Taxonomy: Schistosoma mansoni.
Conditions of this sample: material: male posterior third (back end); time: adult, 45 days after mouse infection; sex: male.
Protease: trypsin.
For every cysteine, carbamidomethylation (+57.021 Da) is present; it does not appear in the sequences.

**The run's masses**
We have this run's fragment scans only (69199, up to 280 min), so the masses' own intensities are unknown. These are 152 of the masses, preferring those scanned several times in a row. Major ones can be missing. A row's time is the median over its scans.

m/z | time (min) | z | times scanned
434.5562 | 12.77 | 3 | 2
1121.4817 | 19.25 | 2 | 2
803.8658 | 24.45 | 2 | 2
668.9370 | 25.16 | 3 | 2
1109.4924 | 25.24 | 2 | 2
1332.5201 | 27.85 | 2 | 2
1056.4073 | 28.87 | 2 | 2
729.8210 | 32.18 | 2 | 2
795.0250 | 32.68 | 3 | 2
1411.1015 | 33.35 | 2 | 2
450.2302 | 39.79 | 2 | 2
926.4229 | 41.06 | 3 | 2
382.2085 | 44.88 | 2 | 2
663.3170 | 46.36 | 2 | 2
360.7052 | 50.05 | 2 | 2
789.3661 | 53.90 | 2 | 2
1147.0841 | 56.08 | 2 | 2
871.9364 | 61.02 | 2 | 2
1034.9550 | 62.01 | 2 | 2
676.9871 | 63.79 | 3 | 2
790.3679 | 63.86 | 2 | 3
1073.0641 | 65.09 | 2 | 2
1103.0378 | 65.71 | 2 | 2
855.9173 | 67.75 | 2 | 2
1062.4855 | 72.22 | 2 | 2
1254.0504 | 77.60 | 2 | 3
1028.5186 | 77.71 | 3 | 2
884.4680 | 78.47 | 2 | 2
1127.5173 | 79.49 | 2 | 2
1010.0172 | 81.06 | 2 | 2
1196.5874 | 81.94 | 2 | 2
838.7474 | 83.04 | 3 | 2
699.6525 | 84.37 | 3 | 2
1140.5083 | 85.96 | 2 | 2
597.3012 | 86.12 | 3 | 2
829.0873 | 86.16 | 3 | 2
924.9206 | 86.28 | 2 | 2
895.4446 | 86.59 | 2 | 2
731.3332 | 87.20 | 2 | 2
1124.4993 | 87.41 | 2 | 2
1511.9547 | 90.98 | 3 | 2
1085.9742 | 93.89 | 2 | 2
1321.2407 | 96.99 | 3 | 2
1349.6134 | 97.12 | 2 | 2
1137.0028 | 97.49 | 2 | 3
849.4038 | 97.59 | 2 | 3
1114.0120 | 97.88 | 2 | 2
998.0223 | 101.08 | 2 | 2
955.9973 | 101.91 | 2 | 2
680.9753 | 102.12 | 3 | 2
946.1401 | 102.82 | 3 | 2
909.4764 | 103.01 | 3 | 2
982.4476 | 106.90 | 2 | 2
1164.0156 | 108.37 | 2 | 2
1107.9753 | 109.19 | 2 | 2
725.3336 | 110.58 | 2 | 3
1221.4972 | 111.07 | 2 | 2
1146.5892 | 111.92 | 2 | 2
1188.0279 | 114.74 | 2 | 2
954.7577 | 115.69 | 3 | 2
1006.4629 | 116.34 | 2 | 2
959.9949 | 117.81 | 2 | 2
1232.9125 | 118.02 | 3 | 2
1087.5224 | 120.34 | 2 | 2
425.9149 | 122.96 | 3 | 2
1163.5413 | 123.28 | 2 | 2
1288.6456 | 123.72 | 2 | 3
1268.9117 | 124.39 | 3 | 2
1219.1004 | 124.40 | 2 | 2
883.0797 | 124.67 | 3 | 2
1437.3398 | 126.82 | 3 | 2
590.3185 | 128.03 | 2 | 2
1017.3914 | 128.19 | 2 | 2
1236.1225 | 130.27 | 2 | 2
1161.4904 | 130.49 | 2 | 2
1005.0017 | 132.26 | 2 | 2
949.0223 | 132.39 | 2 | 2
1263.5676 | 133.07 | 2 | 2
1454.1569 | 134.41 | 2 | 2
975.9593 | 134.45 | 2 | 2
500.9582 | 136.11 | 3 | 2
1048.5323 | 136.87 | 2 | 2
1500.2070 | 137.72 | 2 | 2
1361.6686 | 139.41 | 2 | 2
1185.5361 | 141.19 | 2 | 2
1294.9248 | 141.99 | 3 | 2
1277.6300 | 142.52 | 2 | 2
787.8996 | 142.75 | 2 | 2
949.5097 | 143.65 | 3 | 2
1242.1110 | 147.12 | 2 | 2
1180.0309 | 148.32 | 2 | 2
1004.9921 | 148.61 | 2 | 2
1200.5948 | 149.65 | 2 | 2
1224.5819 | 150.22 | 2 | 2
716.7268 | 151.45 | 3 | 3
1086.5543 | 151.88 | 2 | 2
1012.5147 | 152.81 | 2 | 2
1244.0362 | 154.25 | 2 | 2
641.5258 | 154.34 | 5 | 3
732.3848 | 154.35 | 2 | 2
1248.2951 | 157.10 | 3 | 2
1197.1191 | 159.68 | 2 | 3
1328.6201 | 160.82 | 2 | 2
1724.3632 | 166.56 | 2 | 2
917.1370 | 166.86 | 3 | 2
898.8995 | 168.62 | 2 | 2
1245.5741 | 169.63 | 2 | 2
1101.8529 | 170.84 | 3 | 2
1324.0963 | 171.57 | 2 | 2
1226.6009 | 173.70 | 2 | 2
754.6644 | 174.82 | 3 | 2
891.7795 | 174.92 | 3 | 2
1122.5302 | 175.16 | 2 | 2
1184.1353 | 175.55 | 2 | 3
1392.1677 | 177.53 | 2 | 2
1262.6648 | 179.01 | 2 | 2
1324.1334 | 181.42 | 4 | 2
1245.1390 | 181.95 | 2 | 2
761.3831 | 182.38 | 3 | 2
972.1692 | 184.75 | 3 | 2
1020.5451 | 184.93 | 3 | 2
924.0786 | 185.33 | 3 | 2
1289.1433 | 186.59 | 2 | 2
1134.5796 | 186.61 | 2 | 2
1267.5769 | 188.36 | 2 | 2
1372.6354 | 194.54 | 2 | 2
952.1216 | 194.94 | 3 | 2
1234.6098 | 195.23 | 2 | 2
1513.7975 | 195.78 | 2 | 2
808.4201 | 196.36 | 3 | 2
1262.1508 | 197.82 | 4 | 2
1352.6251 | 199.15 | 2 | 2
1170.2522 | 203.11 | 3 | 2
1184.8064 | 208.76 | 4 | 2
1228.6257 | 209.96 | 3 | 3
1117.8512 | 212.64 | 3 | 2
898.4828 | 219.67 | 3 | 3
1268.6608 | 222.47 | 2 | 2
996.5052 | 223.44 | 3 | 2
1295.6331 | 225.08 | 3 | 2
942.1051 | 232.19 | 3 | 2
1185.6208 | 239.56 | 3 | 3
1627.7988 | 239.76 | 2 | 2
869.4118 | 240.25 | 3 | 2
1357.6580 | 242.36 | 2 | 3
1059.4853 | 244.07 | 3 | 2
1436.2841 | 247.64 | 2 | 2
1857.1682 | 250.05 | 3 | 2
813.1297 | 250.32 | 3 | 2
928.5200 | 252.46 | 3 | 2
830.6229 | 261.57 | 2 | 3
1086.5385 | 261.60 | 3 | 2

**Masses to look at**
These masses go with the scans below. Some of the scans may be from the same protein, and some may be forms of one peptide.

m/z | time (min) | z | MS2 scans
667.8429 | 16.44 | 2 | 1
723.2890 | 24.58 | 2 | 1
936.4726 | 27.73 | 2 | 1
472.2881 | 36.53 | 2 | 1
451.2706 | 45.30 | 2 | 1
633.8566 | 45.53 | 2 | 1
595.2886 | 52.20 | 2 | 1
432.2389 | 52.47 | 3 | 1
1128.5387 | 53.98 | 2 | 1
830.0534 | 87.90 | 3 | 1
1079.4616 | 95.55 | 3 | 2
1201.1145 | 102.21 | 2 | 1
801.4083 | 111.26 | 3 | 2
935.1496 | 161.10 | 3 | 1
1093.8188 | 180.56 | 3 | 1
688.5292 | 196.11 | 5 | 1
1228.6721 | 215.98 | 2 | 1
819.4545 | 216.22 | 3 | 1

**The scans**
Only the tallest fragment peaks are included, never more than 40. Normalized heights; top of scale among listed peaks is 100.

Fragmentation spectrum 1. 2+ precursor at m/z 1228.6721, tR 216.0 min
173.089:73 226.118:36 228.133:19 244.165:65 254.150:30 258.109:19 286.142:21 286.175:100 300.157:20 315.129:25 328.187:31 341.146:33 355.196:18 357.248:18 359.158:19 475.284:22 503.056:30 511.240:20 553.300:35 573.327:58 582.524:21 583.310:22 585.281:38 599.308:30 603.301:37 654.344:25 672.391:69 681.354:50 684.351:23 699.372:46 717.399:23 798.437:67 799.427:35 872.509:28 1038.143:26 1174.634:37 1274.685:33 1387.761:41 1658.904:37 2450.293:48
Sequence: TALVDAAGVASLLTTAETVVTDLPK, probable, 90%
Source protein: Heat shock protein HSP60, putative (A0A3Q0KC41)
Fragment ions: b2 = 173.089 | internal AGV = 228.133 | y2 = 244.165 | internal DAA = 258.109 | b3 = 286.175 | internal DAAG = 315.129 | internal LVD = 328.187 | y3 = 357.248 | b6-H2O = 553.300 | y5 = 573.327 | y6 = 672.391 | b8-H2O = 681.354 | b8 = 699.372 | b9 = 798.437 | y8 = 872.509 | y12 = 1274.685 | y13 = 1387.761 | y16 = 1658.904

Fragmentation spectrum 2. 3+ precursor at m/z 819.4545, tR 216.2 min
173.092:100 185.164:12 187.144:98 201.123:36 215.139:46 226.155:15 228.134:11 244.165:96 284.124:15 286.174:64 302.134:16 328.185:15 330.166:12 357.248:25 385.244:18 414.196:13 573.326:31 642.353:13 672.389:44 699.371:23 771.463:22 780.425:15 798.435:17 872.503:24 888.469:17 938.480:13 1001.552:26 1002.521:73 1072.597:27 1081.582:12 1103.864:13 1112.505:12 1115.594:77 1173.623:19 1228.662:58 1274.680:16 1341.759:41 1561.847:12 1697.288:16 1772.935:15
The same neutral mass as scan 1, at another charge and at about the same time. The peaks in common include that scan's b8, b9, y2, y3, y5, y6, y8 and y12.
Sequence: TALVDAAGVASLLTTAETVVTDLPK, secure, 99%
Source protein: Heat shock protein HSP60, putative (A0A3Q0KC41)
Fragment ions: b2 = 173.092 | internal LT-CO = 187.144 | internal SL = 201.123 | internal LT = 215.139 | y2-H2O = 226.155 | internal AGV = 228.134 | y2 = 244.165 | internal TAE-H2O = 284.124 | b3 = 286.174 | internal TAE = 302.134 | y6-NH3²⁺ = 328.185 | internal ETV = 330.166 | y3 = 357.248 | b4 = 385.244 | y5 = 573.326 | b7 = 642.353 | y6 = 672.389 | b8 = 699.371 | y7 = 771.463 | b9-H2O = 780.425 | b9 = 798.435 | y8 = 872.503 | b11-H2O = 938.480 | y9 = 1001.552 | y10 = 1072.597 | y11 = 1173.623 | y12 = 1274.680

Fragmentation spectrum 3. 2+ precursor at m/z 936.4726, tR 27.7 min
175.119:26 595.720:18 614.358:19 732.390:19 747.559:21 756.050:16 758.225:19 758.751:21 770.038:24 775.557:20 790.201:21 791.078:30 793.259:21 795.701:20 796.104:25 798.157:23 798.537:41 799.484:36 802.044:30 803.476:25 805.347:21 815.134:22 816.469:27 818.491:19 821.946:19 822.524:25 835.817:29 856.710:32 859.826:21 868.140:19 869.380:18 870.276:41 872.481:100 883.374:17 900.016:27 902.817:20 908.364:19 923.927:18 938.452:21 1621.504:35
Sequence: unidentified

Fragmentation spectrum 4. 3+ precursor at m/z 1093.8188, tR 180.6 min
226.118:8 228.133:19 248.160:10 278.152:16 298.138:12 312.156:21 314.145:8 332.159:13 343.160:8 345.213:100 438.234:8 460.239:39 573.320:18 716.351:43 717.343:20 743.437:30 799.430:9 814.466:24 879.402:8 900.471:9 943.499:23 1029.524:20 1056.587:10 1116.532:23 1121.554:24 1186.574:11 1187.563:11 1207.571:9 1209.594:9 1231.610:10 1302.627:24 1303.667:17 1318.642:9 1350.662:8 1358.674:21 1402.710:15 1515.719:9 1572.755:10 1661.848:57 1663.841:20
Sequence: VMGMGQNM[Oxidation]GYDAQNDAYVDM[Oxidation]IEAGIIDPTK, outside chance, 30%; else VMGM[Oxidation]GQNMGYDAQNDAYVDM[Oxidation]IEAGIIDPTK, outside chance, 30%; else VM[Oxidation]GMGQNMGYDAQNDAYVDM[Oxidation]IEAGIIDPTK, outside chance, 25%
These differ only in where the modification sits.
Source protein: Heat shock protein HSP60, putative (A0A3Q0KC41)
Fragment ions (best match): y2 = 248.160 | internal AQN = 314.145 | y3 = 345.213 | y4 = 460.239 | y5 = 573.320 | y7 = 743.437 | y8 = 814.466 | y9 = 943.499 | y10 = 1056.587 | y12 = 1318.642

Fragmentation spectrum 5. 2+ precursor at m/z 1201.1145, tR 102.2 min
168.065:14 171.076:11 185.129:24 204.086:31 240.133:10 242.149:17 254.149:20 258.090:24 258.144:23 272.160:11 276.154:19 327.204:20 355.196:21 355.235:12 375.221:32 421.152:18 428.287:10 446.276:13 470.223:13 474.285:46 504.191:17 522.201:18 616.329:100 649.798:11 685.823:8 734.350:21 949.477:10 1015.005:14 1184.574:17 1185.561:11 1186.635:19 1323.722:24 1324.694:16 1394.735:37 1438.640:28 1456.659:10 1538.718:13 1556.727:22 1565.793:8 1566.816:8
Sequence: ALSTPCYTIAHNAGVNASVVVEK, probable, 90%
Source protein: Heat shock protein HSP60, putative (A0A3Q0KC41)
Fragment ions: b2 = 185.129 | b3-H2O = 254.149 | internal PC = 258.090 | y2-H2O = 258.144 | b3 = 272.160 | y2 = 276.154 | b4-H2O = 355.196 | y3 = 375.221 | internal PCY = 421.152 | y4 = 474.285 | internal TPCY = 522.201 | y19²⁺ = 1015.005 | y12 = 1186.635 | y13 = 1323.722 | y14 = 1394.735 | b15-H2O = 1538.718 | b15 = 1556.727

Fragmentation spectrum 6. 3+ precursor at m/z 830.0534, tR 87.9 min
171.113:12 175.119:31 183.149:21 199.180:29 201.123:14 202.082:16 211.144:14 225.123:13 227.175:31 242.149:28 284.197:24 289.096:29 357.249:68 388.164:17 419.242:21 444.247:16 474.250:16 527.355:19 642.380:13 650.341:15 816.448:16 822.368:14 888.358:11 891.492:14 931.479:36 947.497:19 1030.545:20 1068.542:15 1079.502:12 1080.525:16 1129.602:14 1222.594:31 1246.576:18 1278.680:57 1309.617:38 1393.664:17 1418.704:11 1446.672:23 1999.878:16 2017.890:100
Sequence: GLSNVPEDTEHSSEDLQSISSTR, probable, 90%
Source protein: Receptor expression-enhancing protein (A0A5K4EBL0)
Fragment ions: b2 = 171.113 | y1 = 175.119 | y6 = 650.341 | y8 = 891.492 | y11 = 1222.594 | y12 = 1309.617 | y13 = 1446.672 | y18-H2O = 1999.878 | y18 = 2017.890

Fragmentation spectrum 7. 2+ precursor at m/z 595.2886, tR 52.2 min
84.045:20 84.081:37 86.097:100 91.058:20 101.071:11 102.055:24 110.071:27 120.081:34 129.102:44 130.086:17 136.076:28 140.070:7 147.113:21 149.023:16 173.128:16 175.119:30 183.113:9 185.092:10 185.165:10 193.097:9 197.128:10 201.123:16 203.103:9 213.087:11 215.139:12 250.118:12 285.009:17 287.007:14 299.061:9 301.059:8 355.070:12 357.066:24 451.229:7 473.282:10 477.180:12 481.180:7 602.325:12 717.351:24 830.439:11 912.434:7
Sequence: ETEIDEAINR, secure, 99%
Source protein: Receptor expression-enhancing protein (A0A5K4EBL0)
Fragment ions: E-H2O immonium = 84.045 | L/I immonium = 86.097 | a1 = 102.055 | y1 = 175.119 | a2 = 203.103 | b2-H2O = 213.087 | y4 = 473.282 | y5 = 602.325 | y6 = 717.351 | y7 = 830.439

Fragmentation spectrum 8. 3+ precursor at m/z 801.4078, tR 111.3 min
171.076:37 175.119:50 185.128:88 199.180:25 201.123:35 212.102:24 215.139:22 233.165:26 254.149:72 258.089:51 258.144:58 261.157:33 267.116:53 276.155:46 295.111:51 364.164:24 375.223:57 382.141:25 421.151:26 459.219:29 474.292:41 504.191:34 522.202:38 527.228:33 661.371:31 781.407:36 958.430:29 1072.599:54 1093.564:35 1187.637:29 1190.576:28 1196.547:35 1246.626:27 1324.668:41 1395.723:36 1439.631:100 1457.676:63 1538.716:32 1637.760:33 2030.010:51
Against scan 5, this peptide measures about 0.99 Da heavier. Shared peaks include that scan's b2, y2, y3 and y4. Shifted by that mass: scan 5's y12 to 1187.637, y14 to 1395.723.
Sequence: ALSTPCYTIAHN[Deamidated]AGVNASVVVEK, favoured, 80%
Source protein: Heat shock protein HSP60, putative (A0A3Q0KC41), if the peptide is right
Fragment ions: b2 = 185.128 | b3-H2O = 254.149 | y2-H2O = 258.144 | y2 = 276.155 | y3 = 375.223 | internal PCY = 421.151 | y4 = 474.292 | internal TPCY = 522.202 | y11 = 1072.599 | y12 = 1187.637 | y14 = 1395.723 | y19 = 2030.010

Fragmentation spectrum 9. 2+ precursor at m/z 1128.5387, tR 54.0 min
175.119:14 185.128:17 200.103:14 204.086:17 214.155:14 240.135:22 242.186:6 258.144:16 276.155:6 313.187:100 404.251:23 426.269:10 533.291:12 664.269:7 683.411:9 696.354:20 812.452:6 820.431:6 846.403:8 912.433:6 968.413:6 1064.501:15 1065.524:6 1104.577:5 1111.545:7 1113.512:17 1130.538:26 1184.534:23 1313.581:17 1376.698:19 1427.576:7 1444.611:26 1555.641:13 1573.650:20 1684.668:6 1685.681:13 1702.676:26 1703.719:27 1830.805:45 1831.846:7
Sequence: IAQIKEEMEASNSEYEKEK, secure, 99%
Source protein: Heat shock protein HSP60, putative (A0A3Q0KC41)
Fragment ions: b2 = 185.128 | internal AQ = 200.103 | internal IK = 242.186 | y2-H2O = 258.144 | y2 = 276.155 | b3 = 313.187 | y3 = 404.251 | b4 = 426.269 | y4 = 533.291 | b6 = 683.411 | y5 = 696.354 | b7 = 812.452 | y7 = 912.433 | y9 = 1113.512 | y10 = 1184.534 | y11 = 1313.581 | y12-NH3 = 1427.576 | y12 = 1444.611 | y13-H2O = 1555.641 | y13 = 1573.650 | y14-NH3 = 1685.681 | y15 = 1830.805

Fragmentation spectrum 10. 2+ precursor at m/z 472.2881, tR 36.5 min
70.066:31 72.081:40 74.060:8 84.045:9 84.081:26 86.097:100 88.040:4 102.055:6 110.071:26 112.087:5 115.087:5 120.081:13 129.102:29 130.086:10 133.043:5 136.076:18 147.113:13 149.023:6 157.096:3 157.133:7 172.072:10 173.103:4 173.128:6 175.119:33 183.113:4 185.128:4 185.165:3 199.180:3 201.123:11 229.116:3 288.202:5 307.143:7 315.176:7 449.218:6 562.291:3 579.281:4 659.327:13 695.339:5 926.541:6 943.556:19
Sequence: unassigned

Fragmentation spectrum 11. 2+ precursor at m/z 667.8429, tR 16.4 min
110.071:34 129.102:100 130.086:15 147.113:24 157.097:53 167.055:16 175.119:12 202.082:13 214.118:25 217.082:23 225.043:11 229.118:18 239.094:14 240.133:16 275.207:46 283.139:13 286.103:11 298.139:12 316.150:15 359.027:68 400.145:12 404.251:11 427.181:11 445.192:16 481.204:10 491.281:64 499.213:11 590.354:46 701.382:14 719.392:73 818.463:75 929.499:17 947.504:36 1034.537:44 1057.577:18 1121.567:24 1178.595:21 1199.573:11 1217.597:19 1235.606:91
Sequence: VGGSSEVEVSEKK, secure, 99%
Source protein: Heat shock protein HSP60, putative (A0A3Q0KC41)
Fragment ions: a2 = 129.102 | y1-NH3 = 130.086 | y1 = 147.113 | b2 = 157.097 | internal GGS = 202.082 | b3 = 214.118 | internal SE = 217.082 | internal EV = 229.118 | y2 = 275.207 | b4-H2O = 283.139 | internal SEV-H2O = 298.139 | internal SEV = 316.150 | y3 = 404.251 | internal SEVE = 445.192 | y4 = 491.281 | b6-H2O = 499.213 | y5 = 590.354 | y6-H2O = 701.382 | y6 = 719.392 | y7 = 818.463 | y8-H2O = 929.499 | y8 = 947.504 | y9 = 1034.537 | y10 = 1121.567 | y11 = 1178.595 | y12-H2O = 1217.597 | y12 = 1235.606

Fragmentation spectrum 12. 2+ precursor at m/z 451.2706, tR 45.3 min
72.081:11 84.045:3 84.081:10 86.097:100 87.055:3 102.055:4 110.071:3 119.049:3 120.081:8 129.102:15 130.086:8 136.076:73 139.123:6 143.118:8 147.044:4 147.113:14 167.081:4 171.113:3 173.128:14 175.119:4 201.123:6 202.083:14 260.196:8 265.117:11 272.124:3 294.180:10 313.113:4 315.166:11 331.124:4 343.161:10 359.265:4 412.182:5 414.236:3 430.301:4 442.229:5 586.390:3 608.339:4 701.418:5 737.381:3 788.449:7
Sequence: LSN[Deamidated]GVAVIK, secure, 98%
Source protein: Heat shock protein HSP60, putative (A0A3Q0KC41)
Fragment ions: V immonium = 72.081 | K-NH3 immonium = 84.081 | L/I immonium = 86.097 | y1-H2O = 129.102 | y1-NH3 = 130.086 | internal VA-CO = 143.118 | y1 = 147.113 | internal VA = 171.113 | a2 = 173.128 | b2 = 201.123 | y2 = 260.196 | internal N[Deamidated]GV = 272.124 | internal N[Deamidated]GVA = 343.161 | y3 = 359.265 | y4 = 430.301 | y6 = 586.390 | y7 = 701.418 | y8 = 788.449

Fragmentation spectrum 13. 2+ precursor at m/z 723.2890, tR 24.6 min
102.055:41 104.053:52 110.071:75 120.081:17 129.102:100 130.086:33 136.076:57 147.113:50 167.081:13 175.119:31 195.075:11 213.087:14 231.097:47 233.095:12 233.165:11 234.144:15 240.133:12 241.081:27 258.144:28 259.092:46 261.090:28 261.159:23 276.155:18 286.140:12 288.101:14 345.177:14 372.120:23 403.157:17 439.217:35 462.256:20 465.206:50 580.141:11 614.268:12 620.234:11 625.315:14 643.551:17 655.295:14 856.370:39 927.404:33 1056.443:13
Sequence: EEMEASNSEYEK, secure, 99%
Source protein: Heat shock protein HSP60, putative (A0A3Q0KC41)
Fragment ions: a1 = 102.055 | M immonium = 104.053 | y1-H2O = 129.102 | y1-NH3 = 130.086 | Y immonium = 136.076 | y1 = 147.113 | a2 = 231.097 | internal EM-CO = 233.095 | b2-H2O = 241.081 | y2-H2O = 258.144 | b2 = 259.092 | internal EM = 261.090 | y2 = 276.155 | b3-H2O = 372.120 | y3 = 439.217 | y5 = 655.295 | y7 = 856.370 | y8 = 927.404 | y9 = 1056.443

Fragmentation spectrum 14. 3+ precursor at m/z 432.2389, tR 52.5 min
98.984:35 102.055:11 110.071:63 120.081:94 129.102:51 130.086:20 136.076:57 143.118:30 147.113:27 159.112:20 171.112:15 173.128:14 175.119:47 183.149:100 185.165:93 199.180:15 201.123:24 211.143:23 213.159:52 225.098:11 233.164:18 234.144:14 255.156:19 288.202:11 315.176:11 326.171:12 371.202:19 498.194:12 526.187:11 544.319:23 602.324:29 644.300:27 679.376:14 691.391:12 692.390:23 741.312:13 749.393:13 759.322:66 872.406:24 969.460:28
Sequence: VLLPIDGSEHSK, secure, 99%
Source protein: Putative universal stress protein (A0A3Q0KE02)
Fragment ions: E immonium = 102.055 | H immonium = 110.071 | y1-H2O = 129.102 | y1-NH3 = 130.086 | y1 = 147.113 | a2 = 185.165 | b2 = 213.159 | y2 = 234.144 | internal PID = 326.171 | y3 = 371.202 | y6 = 644.300 | y7-H2O = 741.312 | y7 = 759.322 | y8 = 872.406 | y9 = 969.460

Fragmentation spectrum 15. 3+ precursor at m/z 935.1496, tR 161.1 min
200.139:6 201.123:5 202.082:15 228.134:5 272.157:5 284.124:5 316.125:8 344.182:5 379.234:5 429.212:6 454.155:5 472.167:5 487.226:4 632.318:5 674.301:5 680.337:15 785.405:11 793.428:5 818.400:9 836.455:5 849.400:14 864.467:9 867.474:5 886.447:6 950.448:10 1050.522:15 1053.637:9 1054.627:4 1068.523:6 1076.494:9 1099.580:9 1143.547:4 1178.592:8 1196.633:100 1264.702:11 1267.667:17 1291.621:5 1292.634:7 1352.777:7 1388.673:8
Sequence: NSNIQMEYVMQIGNKPGELIINVAK, uncertain, 60%
Source protein: Putative universal stress protein (A0A3Q0KE02), if the peptide is right
Fragment ions: y2-H2O = 200.139 | y2-NH3 = 201.123 | b2 = 202.082 | b3 = 316.125 | b4 = 429.212 | y10 = 1053.637 | b21-NH3²⁺ = 1178.592 | y13 = 1352.777

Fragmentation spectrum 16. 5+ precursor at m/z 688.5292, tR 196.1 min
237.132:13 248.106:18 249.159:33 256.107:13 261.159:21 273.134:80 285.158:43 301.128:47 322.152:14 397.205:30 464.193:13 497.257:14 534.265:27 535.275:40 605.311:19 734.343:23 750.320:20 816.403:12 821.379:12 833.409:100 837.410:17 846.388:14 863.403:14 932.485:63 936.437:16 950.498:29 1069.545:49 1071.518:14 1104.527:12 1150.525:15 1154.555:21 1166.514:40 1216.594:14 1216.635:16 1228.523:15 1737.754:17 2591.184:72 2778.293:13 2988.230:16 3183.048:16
Sequence: AVNWYLTEFSRPDDFAYFFHVVEAHYSK, probable, 90%
Source protein: Putative universal stress protein (A0A3Q0KE02)
Fragment ions: internal HV = 237.132 | internal NW-CO = 273.134 | b3 = 285.158 | internal NW = 301.128 | y3 = 397.205 | internal NWY = 464.193 | y4 = 534.265 | y9²⁺ = 535.275 | y5 = 605.311 | y6 = 734.343 | y7-NH3 = 816.403 | y20³⁺ = 821.379 | y7 = 833.409 | y8 = 932.485 | y9 = 1069.545 | y10 = 1216.594 | y21 = 2591.184

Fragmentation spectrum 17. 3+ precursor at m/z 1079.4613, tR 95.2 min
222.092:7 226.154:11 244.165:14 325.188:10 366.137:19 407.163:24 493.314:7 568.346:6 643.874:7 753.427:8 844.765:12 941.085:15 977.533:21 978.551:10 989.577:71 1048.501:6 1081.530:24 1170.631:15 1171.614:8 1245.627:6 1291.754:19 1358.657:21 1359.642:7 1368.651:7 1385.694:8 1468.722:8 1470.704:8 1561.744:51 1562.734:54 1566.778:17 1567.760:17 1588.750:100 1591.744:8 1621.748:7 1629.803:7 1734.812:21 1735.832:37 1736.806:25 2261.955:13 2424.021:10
Sequence: no confident match

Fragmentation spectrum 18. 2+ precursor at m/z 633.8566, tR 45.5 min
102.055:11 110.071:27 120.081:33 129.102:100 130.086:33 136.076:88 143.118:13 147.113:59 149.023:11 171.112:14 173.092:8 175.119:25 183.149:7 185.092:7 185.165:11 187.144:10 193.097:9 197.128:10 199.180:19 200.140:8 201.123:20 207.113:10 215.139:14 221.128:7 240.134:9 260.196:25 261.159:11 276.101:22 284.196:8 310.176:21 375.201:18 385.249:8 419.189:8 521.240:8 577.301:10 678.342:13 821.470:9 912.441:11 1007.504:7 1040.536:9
Sequence: ILGDKLHDDLK, probable, 90%
Source protein: Putative universal stress protein (A0A3Q0KE02)
Fragment ions: H immonium = 110.071 | y1-H2O = 129.102 | y1-NH3 = 130.086 | y1 = 147.113 | a2 = 199.180 | y2 = 260.196 | b3 = 284.196 | y9 = 1040.536

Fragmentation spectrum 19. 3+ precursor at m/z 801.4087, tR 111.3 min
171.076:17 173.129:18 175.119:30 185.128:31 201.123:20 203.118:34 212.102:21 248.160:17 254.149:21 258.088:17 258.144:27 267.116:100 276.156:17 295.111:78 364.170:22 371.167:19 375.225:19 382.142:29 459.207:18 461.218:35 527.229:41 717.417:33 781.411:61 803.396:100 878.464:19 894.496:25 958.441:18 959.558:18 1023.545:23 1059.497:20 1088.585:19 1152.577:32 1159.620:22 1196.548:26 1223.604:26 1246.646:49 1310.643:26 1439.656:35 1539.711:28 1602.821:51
Sequence: ALSTPCYTIAHNAGVNASVVVEK selected as M+1, outside chance, 35%; else ALSTPCYTIAHN[Deamidated]AGVNASVVVEK, outside chance, 10%; else ALSTPCYTIAHNAGVN[Deamidated]ASVVVEK, outside chance, 5%
Source protein: Heat shock protein HSP60, putative (A0A3Q0KC41), if the peptide is right
Fragment ions (best match): b2 = 185.128 | b3-H2O = 254.149 | y2-H2O = 258.144 | y2 = 276.156 | y3 = 375.225 | b14-H2O = 1439.656 | b15-NH3 = 1539.711

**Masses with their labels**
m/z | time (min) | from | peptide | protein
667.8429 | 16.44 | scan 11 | VGGSSEVEVSEKK | Heat shock protein HSP60, putative (A0A3Q0KC41)
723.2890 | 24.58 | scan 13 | EEMEASNSEYEK | Heat shock protein HSP60, putative (A0A3Q0KC41)
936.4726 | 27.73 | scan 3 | unknown | -
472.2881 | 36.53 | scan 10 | unknown | -
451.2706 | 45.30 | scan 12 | LSN[Deamidated]GVAVIK | Heat shock protein HSP60, putative (A0A3Q0KC41)
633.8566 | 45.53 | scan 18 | ILGDKLHDDLK | Putative universal stress protein (A0A3Q0KE02)
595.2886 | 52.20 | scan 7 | ETEIDEAINR | Receptor expression-enhancing protein (A0A5K4EBL0)
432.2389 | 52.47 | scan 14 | VLLPIDGSEHSK | Putative universal stress protein (A0A3Q0KE02)
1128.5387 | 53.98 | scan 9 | IAQIKEEMEASNSEYEKEK | Heat shock protein HSP60, putative (A0A3Q0KC41)
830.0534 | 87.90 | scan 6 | GLSNVPEDTEHSSEDLQSISSTR | Receptor expression-enhancing protein (A0A5K4EBL0)
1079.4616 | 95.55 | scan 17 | unknown | -
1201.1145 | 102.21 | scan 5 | ALSTPCYTIAHNAGVNASVVVEK | Heat shock protein HSP60, putative (A0A3Q0KC41)
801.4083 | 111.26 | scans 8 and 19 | ALSTPCYTIAHN[Deamidated]AGVNASVVVEK (uncertain) | Heat shock protein HSP60, putative (A0A3Q0KC41), if the peptide is right
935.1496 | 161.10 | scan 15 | NSNIQMEYVMQIGNKPGELIINVAK (uncertain) | Putative universal stress protein (A0A3Q0KE02), if the peptide is right
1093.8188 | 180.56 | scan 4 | VMGMGQNM[Oxidation]GYDAQNDAYVDM[Oxidation]IEAGIIDPTK (site uncertain) | Heat shock protein HSP60, putative (A0A3Q0KC41)
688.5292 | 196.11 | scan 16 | AVNWYLTEFSRPDDFAYFFHVVEAHYSK | Putative universal stress protein (A0A3Q0KE02)
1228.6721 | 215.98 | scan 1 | TALVDAAGVASLLTTAETVVTDLPK | Heat shock protein HSP60, putative (A0A3Q0KC41)
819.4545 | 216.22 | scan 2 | TALVDAAGVASLLTTAETVVTDLPK | Heat shock protein HSP60, putative (A0A3Q0KC41)

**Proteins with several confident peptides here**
- Scans 1, 2, 4, 5, 9, 11, 12 and 13: 7 peptides of Heat shock protein HSP60, putative (A0A3Q0KC41). These scans cover residues 369-387, 395-416, 469-521 and 525-549 of its 572 residues. Scans 8 and 19 may belong here too.
- Scans 6 and 7: 2 peptides of Receptor expression-enhancing protein (A0A5K4EBL0). These scans cover residues 100-109 and 220-242 of its 307 residues.
- Scans 14, 16 and 18: 3 peptides of Putative universal stress protein (A0A3Q0KE02). These scans cover residues 9-20, 22-49 and 79-89 of its 160 residues. Scan 15 may belong here too.